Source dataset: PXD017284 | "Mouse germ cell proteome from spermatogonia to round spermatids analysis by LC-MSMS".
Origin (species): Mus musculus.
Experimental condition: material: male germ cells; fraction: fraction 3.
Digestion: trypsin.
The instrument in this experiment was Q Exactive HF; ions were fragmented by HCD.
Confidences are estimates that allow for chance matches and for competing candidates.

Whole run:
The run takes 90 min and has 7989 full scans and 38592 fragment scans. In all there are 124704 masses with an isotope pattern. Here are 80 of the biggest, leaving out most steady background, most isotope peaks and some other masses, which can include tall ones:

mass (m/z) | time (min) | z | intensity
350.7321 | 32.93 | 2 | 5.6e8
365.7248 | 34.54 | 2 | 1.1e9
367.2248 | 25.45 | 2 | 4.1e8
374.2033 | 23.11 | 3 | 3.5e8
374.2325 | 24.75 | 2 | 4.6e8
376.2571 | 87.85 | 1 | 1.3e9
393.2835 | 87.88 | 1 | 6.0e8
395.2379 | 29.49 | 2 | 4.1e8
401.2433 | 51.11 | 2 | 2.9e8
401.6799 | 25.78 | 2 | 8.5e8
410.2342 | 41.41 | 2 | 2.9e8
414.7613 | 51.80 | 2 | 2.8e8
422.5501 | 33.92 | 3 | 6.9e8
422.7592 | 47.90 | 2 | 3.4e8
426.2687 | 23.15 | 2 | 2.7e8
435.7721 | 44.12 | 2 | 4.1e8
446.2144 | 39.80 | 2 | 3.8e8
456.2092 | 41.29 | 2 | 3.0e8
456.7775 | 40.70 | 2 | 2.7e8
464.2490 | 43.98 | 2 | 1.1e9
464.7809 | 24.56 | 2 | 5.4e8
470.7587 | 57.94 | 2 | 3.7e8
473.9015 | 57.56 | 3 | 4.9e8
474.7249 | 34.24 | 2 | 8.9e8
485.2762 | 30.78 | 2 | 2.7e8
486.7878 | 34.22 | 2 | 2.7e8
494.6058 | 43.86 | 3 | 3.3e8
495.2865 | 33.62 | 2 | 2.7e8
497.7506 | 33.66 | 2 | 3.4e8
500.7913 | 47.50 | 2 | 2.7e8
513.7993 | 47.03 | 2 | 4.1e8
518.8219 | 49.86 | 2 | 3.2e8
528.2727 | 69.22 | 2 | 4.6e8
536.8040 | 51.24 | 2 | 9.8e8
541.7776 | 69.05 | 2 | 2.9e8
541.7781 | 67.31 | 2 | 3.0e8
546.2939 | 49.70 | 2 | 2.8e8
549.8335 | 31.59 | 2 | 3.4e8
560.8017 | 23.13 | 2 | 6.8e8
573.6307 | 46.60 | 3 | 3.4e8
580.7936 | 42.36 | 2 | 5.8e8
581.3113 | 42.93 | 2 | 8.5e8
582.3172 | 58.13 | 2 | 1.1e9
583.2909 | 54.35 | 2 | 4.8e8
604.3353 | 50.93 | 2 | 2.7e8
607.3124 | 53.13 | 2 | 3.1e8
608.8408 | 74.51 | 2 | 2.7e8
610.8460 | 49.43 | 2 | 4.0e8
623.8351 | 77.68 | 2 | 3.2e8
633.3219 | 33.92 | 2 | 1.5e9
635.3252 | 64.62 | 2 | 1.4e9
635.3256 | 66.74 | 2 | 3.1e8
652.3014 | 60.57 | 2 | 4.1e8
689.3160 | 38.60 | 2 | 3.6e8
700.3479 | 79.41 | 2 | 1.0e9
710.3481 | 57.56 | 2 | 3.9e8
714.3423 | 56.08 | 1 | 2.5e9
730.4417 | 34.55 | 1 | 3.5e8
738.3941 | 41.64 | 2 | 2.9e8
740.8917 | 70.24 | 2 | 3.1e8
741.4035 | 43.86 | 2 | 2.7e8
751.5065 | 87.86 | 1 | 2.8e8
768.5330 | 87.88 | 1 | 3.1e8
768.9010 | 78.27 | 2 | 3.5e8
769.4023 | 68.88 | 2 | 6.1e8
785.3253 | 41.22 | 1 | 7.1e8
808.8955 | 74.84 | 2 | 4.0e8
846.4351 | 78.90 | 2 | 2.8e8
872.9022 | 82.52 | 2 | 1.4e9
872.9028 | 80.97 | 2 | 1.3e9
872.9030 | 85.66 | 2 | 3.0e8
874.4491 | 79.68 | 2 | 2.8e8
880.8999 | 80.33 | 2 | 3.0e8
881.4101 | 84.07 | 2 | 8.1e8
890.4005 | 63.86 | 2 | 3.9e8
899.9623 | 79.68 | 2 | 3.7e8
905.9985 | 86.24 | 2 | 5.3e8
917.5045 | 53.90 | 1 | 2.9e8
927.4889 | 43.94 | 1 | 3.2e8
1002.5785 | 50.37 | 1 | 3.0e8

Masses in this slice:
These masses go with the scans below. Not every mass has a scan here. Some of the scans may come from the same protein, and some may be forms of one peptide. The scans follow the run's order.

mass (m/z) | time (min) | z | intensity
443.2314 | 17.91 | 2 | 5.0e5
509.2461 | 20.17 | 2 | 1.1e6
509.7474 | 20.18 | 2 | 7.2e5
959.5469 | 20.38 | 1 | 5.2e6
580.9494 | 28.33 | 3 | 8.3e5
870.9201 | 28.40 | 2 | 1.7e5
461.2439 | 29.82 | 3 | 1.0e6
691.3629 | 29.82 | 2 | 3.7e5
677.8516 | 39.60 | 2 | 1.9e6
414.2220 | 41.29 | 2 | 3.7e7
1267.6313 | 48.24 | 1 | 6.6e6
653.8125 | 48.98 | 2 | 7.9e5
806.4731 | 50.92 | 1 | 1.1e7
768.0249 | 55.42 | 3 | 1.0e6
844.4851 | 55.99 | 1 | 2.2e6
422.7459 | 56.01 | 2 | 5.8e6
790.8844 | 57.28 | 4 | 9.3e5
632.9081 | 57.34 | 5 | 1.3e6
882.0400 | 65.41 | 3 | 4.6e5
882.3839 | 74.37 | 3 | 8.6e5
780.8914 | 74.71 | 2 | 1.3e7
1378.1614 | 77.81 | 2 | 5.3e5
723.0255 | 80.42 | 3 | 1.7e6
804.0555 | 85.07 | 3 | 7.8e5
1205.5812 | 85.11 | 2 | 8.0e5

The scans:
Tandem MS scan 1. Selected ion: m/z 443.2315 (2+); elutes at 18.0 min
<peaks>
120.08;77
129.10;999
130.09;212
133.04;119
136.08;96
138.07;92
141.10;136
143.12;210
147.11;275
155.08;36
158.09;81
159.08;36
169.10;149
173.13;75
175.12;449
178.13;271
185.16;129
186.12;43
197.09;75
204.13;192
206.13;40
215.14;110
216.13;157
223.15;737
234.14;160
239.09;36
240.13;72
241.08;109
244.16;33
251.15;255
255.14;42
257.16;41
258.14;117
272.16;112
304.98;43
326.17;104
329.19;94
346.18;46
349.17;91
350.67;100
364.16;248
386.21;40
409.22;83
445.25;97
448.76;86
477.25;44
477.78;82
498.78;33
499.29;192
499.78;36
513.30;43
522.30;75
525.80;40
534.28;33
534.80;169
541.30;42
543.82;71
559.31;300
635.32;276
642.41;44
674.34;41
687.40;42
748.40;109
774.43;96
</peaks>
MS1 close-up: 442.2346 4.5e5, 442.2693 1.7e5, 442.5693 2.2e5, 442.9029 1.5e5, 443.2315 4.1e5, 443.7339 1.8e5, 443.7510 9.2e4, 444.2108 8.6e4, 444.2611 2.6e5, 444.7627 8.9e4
Matches:
1. HITGLC[Carbamidomethyl]GK | 0.99
Peaks accounted for: 129.10 [y1-H2O], 130.09 [y1-NH3], 133.04 [immonium C(cam)], 147.11 [y1], 186.12 [y2-H2O], 204.13 [y2], 223.15 [a2], 251.15 [b2], 364.16 [y3], 409.22 [b4], 477.25 [y4], 522.30 [b5], 635.32 [y6], 748.40 [y7]

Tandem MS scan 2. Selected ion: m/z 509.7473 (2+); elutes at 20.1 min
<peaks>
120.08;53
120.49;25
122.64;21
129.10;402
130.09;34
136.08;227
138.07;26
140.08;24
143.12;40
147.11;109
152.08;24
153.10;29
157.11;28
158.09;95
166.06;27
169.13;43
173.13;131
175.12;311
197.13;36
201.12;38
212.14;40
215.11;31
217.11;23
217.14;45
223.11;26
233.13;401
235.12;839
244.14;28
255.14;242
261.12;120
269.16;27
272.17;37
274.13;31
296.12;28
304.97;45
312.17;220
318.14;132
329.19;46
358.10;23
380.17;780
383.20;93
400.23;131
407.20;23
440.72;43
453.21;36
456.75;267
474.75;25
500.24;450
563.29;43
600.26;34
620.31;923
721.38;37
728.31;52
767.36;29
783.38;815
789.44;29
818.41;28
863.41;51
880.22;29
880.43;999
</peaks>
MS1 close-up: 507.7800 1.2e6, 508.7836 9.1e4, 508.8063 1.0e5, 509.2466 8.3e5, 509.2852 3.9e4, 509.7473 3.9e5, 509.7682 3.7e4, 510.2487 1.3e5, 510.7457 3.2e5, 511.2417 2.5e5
Matches:
1. HPYGYAGPR isolated at M+1 | 0.99
Peaks accounted for: 136.08 [immonium Y], 157.11 [y1-H2O], 158.09 [y1-NH3], 175.12 [y1], 217.11 [b2-H2O], 233.13 [internal PY-CO], 235.12 [b2], 255.14 [y2-NH3], 261.12 [internal PY], 312.17 [y3-NH3], 318.14 [internal PYG], 329.19 [y3], 380.17 [b3-H2O], 383.20 [y4-NH3], 400.23 [y4], 440.72 [y8²⁺], 500.24 [parent-H2O²⁺], 563.29 [y5], 600.26 [b5-H2O], 620.31 [y6], 728.31 [b7-H2O], 783.38 [y7], 863.41 [y8-NH3], 880.43 [y8]

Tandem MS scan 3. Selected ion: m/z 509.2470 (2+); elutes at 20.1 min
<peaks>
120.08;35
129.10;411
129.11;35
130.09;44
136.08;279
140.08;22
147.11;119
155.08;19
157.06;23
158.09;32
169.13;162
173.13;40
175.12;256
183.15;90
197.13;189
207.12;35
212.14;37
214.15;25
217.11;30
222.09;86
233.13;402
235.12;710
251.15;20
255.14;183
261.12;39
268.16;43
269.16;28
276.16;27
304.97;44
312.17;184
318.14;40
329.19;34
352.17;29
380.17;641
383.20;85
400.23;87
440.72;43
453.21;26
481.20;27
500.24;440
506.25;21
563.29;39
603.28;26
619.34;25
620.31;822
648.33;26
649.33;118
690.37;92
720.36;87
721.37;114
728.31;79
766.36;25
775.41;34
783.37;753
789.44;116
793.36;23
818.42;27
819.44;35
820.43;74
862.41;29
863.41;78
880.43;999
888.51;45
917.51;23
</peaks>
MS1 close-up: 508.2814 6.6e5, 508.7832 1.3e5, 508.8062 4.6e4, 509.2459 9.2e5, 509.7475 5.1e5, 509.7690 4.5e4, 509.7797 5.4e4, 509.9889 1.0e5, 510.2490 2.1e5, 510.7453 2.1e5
Matches:
1. HPYGYAGPR | 0.99
Peaks accounted for: 129.11 [immonium R], 136.08 [immonium Y], 155.08 [internal GP], 158.09 [y1-NH3], 175.12 [y1], 207.12 [a2], 217.11 [b2-H2O], 233.13 [internal PY-CO], 235.12 [b2], 255.14 [y2-NH3], 261.12 [internal PY], 312.17 [y3-NH3], 318.14 [internal PYG], 329.19 [y3], 380.17 [b3-H2O], 383.20 [y4-NH3], 400.23 [y4], 440.72 [y8²⁺], 481.20 [internal PYGY], 500.24 [parent-H2O²⁺], 563.29 [y5], 603.28 [y6-NH3], 620.31 [y6], 728.31 [b7-H2O], 783.37 [y7], 863.41 [y8-NH3], 880.43 [y8]

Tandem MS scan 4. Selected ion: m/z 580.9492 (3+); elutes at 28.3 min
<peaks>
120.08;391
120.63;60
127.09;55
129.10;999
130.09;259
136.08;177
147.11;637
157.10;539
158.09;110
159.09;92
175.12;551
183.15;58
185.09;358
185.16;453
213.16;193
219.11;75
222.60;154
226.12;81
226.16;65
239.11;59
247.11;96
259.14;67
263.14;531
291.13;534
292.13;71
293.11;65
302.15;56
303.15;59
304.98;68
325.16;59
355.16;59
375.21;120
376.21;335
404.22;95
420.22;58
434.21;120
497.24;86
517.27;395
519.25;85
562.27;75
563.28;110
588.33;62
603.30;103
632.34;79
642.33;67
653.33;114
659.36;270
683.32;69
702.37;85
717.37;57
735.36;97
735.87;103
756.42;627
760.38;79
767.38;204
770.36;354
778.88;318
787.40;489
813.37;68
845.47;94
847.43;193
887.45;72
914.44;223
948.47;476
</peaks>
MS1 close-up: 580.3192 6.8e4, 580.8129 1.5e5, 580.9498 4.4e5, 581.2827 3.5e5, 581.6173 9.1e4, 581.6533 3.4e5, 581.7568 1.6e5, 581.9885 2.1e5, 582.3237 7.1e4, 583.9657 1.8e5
Matches:
1. SPSWQRPN[Deamidated]QAAPSTGR | 0.95
Peaks accounted for: 157.10 [a2], 158.09 [y1-NH3], 159.09 [immonium W], 175.12 [y1], 185.09 [b2], 259.14 [y5²⁺], 420.22 [y4], 497.24 [internal QRPN[Deamidated]], 517.27 [y5], 642.33 [y12²⁺], 735.36 [y13²⁺], 735.87 [y13²⁺ 13C], 770.36 [y8-NH3], 778.88 [y14²⁺], 787.40 [y8]

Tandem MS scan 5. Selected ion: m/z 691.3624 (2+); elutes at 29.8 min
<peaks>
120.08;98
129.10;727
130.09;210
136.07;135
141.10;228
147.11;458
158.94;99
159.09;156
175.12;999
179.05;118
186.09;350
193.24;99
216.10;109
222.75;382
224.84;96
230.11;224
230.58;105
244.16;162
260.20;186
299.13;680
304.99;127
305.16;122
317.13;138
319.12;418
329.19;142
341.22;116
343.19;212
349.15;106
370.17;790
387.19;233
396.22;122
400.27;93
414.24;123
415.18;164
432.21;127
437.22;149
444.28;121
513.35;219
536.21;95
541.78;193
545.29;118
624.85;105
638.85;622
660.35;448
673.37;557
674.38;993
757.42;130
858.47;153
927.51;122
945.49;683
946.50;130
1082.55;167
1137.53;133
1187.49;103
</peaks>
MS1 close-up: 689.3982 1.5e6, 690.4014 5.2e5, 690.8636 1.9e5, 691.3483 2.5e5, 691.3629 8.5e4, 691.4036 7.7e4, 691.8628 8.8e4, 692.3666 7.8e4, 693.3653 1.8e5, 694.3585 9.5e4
Matches:
1. LWHSTEDIPKR | 0.99
Peaks accounted for: 159.09 [immonium W], 175.12 [y1], 400.27 [y3], 437.22 [b3], 513.35 [y4], 541.78 [y9²⁺], 757.42 [y6], 858.47 [y7], 945.49 [y8], 1082.55 [y9]

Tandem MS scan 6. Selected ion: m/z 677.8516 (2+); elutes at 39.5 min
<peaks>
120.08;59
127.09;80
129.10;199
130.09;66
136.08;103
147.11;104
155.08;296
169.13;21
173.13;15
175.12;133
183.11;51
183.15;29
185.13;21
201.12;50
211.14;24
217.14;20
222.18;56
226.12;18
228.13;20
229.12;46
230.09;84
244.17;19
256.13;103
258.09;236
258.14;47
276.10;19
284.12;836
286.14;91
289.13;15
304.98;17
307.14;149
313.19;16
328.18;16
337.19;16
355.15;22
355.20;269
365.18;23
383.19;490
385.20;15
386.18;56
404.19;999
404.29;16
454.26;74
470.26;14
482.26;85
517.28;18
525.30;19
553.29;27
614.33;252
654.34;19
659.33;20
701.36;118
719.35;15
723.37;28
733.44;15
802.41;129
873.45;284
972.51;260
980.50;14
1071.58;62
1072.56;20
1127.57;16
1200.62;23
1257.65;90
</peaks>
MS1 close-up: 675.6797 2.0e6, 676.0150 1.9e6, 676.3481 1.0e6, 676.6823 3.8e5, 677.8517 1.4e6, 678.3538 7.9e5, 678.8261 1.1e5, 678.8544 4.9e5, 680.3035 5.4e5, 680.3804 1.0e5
Matches:
1. PGEVVATSPLPC[Carbamidomethyl]K | 0.99
Peaks accounted for: 127.09 [a2], 129.10 [y1-H2O], 130.09 [y1-NH3], 147.11 [y1], 155.08 [b2], 183.15 [internal PL-CO], 201.12 [internal EV-CO], 211.14 [internal PL], 229.12 [internal EV], 230.09 [internal PC[Carbamidomethyl]-CO], 256.13 [a3], 258.09 [internal PC[Carbamidomethyl]], 284.12 [b3], 286.14 [internal GEV], 289.13 [y2-H2O], 307.14 [y2], 355.20 [a4], 365.18 [b4-H2O], 383.19 [b4], 385.20 [internal GEVV], 386.18 [y3-H2O], 404.19 [y3], 454.26 [a5], 482.26 [b5], 517.28 [y4], 525.30 [a6], 553.29 [b6], 614.33 [y5], 654.34 [b7], 701.36 [y6], 723.37 [b8-H2O], 802.41 [y7], 873.45 [y8], 972.51 [y9], 1071.58 [y10], 1200.62 [y11], 1257.65 [y12]

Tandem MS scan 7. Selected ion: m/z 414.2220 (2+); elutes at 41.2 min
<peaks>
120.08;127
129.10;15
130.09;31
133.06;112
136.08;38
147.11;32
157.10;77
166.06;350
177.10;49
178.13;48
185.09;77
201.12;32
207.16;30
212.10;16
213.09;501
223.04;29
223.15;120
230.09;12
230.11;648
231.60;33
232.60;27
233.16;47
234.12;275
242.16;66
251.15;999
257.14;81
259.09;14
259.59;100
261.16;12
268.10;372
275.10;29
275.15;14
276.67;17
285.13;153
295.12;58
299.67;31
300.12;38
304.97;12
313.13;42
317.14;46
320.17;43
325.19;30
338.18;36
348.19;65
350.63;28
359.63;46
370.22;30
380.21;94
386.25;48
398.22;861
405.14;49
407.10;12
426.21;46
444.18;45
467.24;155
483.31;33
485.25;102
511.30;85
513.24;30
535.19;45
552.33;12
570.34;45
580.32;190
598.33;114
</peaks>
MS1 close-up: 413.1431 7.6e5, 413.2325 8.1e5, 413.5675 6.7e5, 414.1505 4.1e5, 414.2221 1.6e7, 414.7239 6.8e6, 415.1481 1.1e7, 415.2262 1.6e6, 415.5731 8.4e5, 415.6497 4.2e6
Matches: unidentified

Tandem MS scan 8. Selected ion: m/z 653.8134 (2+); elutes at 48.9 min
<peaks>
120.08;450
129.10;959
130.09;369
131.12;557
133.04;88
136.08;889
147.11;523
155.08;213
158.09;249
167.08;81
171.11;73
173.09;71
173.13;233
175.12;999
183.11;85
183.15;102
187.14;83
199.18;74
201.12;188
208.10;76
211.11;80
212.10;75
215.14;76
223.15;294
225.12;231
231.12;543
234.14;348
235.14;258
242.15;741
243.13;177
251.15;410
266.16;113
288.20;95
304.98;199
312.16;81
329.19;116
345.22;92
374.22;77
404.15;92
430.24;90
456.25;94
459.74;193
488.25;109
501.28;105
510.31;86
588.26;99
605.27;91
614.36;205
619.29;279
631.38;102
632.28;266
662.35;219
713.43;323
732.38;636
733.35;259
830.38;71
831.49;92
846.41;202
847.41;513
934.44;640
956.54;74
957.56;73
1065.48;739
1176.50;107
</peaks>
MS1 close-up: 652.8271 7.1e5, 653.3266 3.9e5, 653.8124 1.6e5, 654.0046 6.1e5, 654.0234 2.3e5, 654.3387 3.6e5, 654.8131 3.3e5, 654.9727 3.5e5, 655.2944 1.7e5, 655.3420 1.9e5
Matches:
1. IQMSN[Deamidated]LMNQAR | 0.99
Peaks accounted for: 158.09 [y1-NH3], 175.12 [y1], 225.12 [b2-NH3], 242.15 [b2], 374.22 [y3], 488.25 [y4], 588.26 [y10-H2O²⁺], 619.29 [y5], 732.38 [y6], 830.38 [y7-NH3], 847.41 [y7], 934.44 [y8], 1065.48 [y9], 1176.50 [y10-NH3]

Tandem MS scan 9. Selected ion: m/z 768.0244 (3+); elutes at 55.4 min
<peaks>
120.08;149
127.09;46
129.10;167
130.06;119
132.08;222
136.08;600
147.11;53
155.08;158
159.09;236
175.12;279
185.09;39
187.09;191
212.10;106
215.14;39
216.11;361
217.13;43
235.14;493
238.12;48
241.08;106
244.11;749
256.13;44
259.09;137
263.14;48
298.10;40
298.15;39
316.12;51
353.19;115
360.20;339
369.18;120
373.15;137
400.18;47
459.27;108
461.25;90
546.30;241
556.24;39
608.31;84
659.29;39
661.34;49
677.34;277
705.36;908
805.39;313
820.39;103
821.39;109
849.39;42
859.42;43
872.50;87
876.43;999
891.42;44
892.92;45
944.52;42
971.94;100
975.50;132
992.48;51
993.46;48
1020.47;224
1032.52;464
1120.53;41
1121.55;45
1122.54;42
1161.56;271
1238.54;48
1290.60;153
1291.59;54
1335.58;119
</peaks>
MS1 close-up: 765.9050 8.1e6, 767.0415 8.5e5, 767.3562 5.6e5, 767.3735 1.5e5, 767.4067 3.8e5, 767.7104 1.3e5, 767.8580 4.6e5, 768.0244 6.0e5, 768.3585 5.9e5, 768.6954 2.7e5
Matches: no peptide assigned

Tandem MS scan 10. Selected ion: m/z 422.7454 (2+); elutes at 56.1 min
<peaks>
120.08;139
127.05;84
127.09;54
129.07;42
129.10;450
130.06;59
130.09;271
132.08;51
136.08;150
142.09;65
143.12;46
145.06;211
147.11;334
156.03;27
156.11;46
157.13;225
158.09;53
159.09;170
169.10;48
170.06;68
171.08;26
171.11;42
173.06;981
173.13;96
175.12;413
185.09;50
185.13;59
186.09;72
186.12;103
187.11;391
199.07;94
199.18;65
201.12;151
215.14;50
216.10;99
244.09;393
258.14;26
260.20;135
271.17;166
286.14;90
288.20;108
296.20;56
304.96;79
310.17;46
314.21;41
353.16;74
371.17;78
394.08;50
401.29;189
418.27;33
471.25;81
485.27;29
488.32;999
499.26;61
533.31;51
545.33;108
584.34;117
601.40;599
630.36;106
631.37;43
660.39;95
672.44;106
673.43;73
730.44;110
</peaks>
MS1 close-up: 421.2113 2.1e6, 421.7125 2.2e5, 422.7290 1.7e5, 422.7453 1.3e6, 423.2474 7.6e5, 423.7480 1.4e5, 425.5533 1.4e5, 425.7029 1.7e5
Matches:
1. DGALSLLR | 0.99
Peaks accounted for: 129.07 [internal GA], 145.06 [a2], 157.13 [internal AL-CO], 158.09 [y1-NH3], 173.06 [b2], 173.13 [internal LS-CO], 175.12 [y1], 185.13 [internal AL], 201.12 [internal LS], 216.10 [a3], 244.09 [b3], 271.17 [y2-NH3], 288.20 [y2], 296.20 [internal LSL-H2O], 314.21 [internal LSL], 401.29 [y3], 488.32 [y4], 601.40 [y5], 672.44 [y6]

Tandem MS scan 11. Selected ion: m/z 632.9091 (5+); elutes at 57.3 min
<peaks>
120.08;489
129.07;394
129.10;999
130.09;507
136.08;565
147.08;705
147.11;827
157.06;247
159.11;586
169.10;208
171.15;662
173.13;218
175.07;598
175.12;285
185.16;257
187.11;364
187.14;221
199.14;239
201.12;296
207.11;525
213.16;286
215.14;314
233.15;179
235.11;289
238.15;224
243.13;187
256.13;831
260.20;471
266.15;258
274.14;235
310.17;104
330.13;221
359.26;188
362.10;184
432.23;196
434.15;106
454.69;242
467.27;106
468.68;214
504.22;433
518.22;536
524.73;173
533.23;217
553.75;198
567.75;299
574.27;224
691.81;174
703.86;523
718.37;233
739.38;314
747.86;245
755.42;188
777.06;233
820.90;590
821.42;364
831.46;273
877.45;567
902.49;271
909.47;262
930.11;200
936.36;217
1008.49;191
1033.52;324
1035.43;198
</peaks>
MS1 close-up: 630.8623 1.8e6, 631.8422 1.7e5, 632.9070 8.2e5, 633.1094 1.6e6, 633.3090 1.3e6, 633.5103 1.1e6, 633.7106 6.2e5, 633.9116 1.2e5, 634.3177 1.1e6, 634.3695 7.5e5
Matches:
1. SSVVDDMVHSNHVLYAPGERPDHC[Carbamidomethyl]VVIK | 0.90
Peaks accounted for: 129.10 [y1-H2O], 130.09 [y1-NH3], 136.08 [immonium Y], 147.08 [a2], 147.11 [y1], 157.06 [b2-H2O], 175.07 [b2], 256.13 [b3-H2O], 260.20 [y2], 274.14 [b3], 330.13 [internal VDD], 359.26 [y3], 362.10 [internal DDM], 703.86 [y12²⁺], 739.38 [y13²⁺], 755.42 [y6], 820.90 [y14²⁺], 877.45 [y15²⁺], 930.11 [y24³⁺]

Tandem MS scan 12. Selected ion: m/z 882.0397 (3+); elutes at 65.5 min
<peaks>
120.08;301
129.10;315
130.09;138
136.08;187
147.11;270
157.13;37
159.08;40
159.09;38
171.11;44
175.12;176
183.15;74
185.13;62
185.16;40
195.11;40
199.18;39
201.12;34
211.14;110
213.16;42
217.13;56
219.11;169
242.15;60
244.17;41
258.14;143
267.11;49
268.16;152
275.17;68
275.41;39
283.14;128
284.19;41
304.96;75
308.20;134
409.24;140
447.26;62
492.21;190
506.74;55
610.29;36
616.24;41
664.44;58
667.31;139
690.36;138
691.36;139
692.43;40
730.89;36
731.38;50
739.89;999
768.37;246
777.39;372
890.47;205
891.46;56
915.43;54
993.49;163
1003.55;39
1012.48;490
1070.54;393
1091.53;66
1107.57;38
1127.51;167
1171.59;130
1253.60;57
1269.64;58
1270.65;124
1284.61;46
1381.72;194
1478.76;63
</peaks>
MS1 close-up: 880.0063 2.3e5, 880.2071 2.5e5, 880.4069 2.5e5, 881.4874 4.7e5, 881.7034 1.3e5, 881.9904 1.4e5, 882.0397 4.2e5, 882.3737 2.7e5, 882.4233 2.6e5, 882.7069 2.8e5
Matches:
1. YMPGSAGMDTTM[Oxidation]TGVDPFTGNSAYR isolated at M+1 | 0.50
2. YMPGSAGM[Oxidation]DTTMTGVDPFTGNSAYR isolated at M+1 | 0.25
3. YM[Oxidation]PGSAGMDTTMTGVDPFTGNSAYR isolated at M+1 | 0.10
4. YMP[Oxidation]GSAGMDTTMTGVDPFTGNSAYR isolated at M+1 | 0.05
Localization is not certain.
Fragments explained for the first candidate: 120.08 [immonium F], 136.08 [immonium Y], 175.12 [y1], 258.14 [internal TGV], 267.11 [a2], 506.74 [y9²⁺], 610.29 [y5], 667.31 [y6], 768.37 [y7], 915.43 [y8], 1012.48 [y9], 1127.51 [y10]

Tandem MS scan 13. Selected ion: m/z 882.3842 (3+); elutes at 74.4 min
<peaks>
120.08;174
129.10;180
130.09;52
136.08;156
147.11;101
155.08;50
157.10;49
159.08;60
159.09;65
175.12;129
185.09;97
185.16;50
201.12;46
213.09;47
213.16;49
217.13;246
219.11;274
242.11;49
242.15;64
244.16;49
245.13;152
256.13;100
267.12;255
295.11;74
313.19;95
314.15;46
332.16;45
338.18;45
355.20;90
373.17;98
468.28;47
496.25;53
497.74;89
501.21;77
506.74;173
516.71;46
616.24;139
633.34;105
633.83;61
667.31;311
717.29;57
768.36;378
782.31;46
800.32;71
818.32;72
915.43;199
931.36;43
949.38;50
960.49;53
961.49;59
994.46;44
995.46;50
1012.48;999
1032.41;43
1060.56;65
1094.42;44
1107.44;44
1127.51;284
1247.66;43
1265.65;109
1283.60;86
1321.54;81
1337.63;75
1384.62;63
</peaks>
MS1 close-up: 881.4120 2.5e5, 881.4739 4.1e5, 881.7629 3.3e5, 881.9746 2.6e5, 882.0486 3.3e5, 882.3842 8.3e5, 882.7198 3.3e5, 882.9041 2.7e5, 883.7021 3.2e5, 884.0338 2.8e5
Matches:
1. YMPGSAGMDTTM[Oxidation]TGVDPFTGNSAYR isolated at M+2 | 0.70
2. YMPGSAGM[Oxidation]DTTMTGVDPFTGNSAYR isolated at M+2 | 0.15
Localization is not certain.
Fragments explained for the first candidate: 120.08 [immonium F], 129.10 [internal GV-CO], 136.08 [immonium Y], 155.08 [internal PG], 157.10 [internal GV], 159.08 [internal SA], 175.12 [y1], 185.09 [internal DP-CO], 213.09 [internal DP], 217.13 [internal PF-CO], 242.11 [internal PGS], 245.13 [internal PF], 267.12 [a2], 295.11 [b2], 338.18 [y2], 373.17 [internal TGVD], 496.25 [y4], 497.74 [y9-H2O²⁺], 501.21 [internal PGSAGM], 506.74 [y9²⁺], 667.31 [y6], 768.36 [y7], 915.43 [y8], 994.46 [y9-H2O], 995.46 [y9-NH3], 1012.48 [y9], 1094.42 [b11-H2O], 1127.51 [y10], 1283.60 [y12]

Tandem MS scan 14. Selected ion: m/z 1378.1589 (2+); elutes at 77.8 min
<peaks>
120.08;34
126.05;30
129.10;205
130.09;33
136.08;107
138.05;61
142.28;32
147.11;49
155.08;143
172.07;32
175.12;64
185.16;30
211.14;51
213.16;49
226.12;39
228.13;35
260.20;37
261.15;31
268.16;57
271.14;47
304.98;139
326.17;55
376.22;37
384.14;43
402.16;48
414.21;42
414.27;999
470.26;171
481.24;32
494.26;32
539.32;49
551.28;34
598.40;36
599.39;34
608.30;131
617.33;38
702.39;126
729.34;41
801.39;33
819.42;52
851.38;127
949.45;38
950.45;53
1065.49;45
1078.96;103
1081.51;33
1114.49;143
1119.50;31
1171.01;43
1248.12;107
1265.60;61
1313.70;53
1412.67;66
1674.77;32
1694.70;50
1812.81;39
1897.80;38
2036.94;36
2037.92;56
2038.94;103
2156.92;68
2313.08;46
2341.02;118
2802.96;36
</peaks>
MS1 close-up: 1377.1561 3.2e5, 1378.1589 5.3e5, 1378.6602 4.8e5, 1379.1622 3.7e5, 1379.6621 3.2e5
Matches:
1. VLYEGKEFDYVFSIDVNEGGPSYK | 0.99
Peaks accounted for: 120.08 [immonium F], 129.10 [y1-H2O], 130.09 [y1-NH3], 136.08 [immonium Y], 147.11 [y1], 185.16 [a2], 213.16 [b2], 376.22 [b3], 494.26 [y4], 551.28 [y5], 608.30 [y6], 819.42 [b7], 851.38 [y8], 949.45 [b8-NH3], 950.45 [y9], 1065.49 [y10], 1081.51 [b9], 1265.60 [y12], 1412.67 [y13], 1674.77 [y15]

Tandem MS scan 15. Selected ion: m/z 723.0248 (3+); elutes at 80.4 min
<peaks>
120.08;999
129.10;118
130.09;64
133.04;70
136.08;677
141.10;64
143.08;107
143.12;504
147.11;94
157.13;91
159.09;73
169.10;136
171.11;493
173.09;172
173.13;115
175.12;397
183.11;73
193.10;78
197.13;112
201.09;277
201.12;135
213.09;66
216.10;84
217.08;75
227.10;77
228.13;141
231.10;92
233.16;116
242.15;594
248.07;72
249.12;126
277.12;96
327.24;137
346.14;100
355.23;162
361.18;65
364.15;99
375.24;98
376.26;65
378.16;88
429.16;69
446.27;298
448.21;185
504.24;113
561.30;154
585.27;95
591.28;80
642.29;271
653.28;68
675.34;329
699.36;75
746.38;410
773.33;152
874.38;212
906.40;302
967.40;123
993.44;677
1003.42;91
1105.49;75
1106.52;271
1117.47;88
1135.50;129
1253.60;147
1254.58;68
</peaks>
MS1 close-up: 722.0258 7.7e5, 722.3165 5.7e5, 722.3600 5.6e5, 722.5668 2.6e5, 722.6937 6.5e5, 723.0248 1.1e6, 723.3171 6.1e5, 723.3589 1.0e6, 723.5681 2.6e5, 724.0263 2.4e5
Matches:
1. GLAILSETEFLSC[Carbamidomethyl]ANDASIR | 0.99
Peaks accounted for: 120.08 [immonium F], 133.04 [immonium C(cam)], 143.12 [a2], 171.11 [b2], 173.13 [internal LS-CO], 175.12 [y1], 183.11 [internal LS-H2O], 201.12 [internal LS], 213.09 [internal ET-H2O], 217.08 [internal SE], 231.10 [internal ET], 242.15 [b3], 248.07 [internal SC[Carbamidomethyl]], 249.12 [internal EF-CO], 277.12 [internal EF], 327.24 [a4], 355.23 [b4], 378.16 [internal TEF], 446.27 [y4], 561.30 [y5], 675.34 [y6], 746.38 [y7], 906.40 [y8], 993.44 [y9], 1106.52 [y10], 1253.60 [y11]

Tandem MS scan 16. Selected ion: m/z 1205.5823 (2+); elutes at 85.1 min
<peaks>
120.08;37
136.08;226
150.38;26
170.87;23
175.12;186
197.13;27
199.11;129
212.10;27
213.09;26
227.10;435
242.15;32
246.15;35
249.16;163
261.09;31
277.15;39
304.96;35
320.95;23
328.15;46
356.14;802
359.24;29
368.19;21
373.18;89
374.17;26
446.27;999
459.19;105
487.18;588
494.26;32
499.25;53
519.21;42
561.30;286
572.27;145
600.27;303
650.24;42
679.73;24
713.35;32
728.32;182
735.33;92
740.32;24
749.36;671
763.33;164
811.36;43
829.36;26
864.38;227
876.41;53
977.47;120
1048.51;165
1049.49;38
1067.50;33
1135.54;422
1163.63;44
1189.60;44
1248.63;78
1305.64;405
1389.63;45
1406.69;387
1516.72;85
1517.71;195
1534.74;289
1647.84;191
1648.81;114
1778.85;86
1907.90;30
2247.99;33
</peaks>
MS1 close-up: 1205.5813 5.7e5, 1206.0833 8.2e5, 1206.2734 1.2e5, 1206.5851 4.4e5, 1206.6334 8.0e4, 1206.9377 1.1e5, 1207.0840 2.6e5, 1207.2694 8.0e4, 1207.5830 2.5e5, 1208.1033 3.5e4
Matches:
1. IYPEEMIQTGISAIDGMN[Deamidated]SIAR | 0.99
Peaks accounted for: 136.08 [immonium Y], 175.12 [y1], 199.11 [internal PE-CO], 227.10 [internal PE], 242.15 [internal IQ], 246.15 [y2], 249.16 [a2], 261.09 [internal EM], 277.15 [b2], 356.14 [internal PEE], 359.24 [y3], 446.27 [y4], 487.18 [internal PEEM], 519.21 [internal YPEE], 561.30 [y5], 600.27 [internal PEEMI], 728.32 [internal PEEMIQ], 735.33 [a6], 749.36 [y7], 763.33 [b6], 864.38 [y8], 876.41 [b7], 977.47 [y9], 1048.51 [y10], 1067.50 [y20²⁺], 1135.54 [y11], 1248.63 [y12], 1305.64 [y13], 1406.69 [y14], 1516.72 [y15-H2O], 1517.71 [y15-NH3], 1534.74 [y15], 1647.84 [y16], 1778.85 [y17], 1907.90 [y18]

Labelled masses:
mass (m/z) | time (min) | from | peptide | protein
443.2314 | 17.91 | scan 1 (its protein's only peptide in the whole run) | HITGLC[Carbamidomethyl]GK | Mrps18c (rests on one peptide)
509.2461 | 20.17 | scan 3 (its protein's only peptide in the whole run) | HPYGYAGPR | Sh3bp2 (rests on one peptide)
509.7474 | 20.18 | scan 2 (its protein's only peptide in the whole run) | HPYGYAGPR isolated at M+1 | Sh3bp2 (rests on one peptide)
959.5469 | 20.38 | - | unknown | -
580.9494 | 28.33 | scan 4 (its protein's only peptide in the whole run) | SPSWQRPN[Deamidated]QAAPSTGR | Pdlim5 (rests on one peptide)
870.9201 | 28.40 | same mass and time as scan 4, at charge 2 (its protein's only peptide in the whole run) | SPSWQRPN[Deamidated]QAAPSTGR | Pdlim5 (rests on one peptide)
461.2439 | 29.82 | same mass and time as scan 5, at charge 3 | LWHSTEDIPKR | Mrpl37
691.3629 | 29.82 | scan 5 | LWHSTEDIPKR | Mrpl37
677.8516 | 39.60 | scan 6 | PGEVVATSPLPC[Carbamidomethyl]K | Isyna1
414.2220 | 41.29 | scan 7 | unknown | -
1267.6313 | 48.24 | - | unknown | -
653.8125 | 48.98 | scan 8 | IQMSN[Deamidated]LMNQAR | Atp6v1e1
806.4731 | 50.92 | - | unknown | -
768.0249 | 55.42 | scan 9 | unknown | -
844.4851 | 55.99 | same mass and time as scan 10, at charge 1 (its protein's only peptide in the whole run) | DGALSLLR | Etnk1 (rests on one peptide)
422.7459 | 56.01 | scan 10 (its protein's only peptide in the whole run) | DGALSLLR | Etnk1 (rests on one peptide)
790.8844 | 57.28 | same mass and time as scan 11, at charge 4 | SSVVDDMVHSNHVLYAPGERPDHC[Carbamidomethyl]VVIK | Isyna1
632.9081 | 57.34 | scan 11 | SSVVDDMVHSNHVLYAPGERPDHC[Carbamidomethyl]VVIK | Isyna1
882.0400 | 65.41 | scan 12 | YMPGSAGMDTTM[Oxidation]TGVDPFTGNSAYR isolated at M+1 (site uncertain) | Plaa
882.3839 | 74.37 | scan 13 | YMPGSAGMDTTM[Oxidation]TGVDPFTGNSAYR isolated at M+2 (site uncertain) | Plaa
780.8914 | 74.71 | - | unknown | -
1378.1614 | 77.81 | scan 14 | VLYEGKEFDYVFSIDVNEGGPSYK | Plaa
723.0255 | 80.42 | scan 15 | GLAILSETEFLSC[Carbamidomethyl]ANDASIR | Plaa
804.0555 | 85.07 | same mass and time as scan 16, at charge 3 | IYPEEMIQTGISAIDGMN[Deamidated]SIAR | Atp6v1b2
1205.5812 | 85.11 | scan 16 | IYPEEMIQTGISAIDGMN[Deamidated]SIAR | Atp6v1b2

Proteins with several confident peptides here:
- Scans 6 and 11: 2 peptides of Inositol-3-phosphate synthase 1 (Isyna1, Q9JHU9). These scans cover residues 357-384 and 517-529 of its 557 residues.
- Scans 12, 13, 14 and 15: 3 peptides of Phospholipase A-2-activating protein (Plaa, P27612). These scans cover residues 196-215, 394-417 and 500-524 of its 794 residues.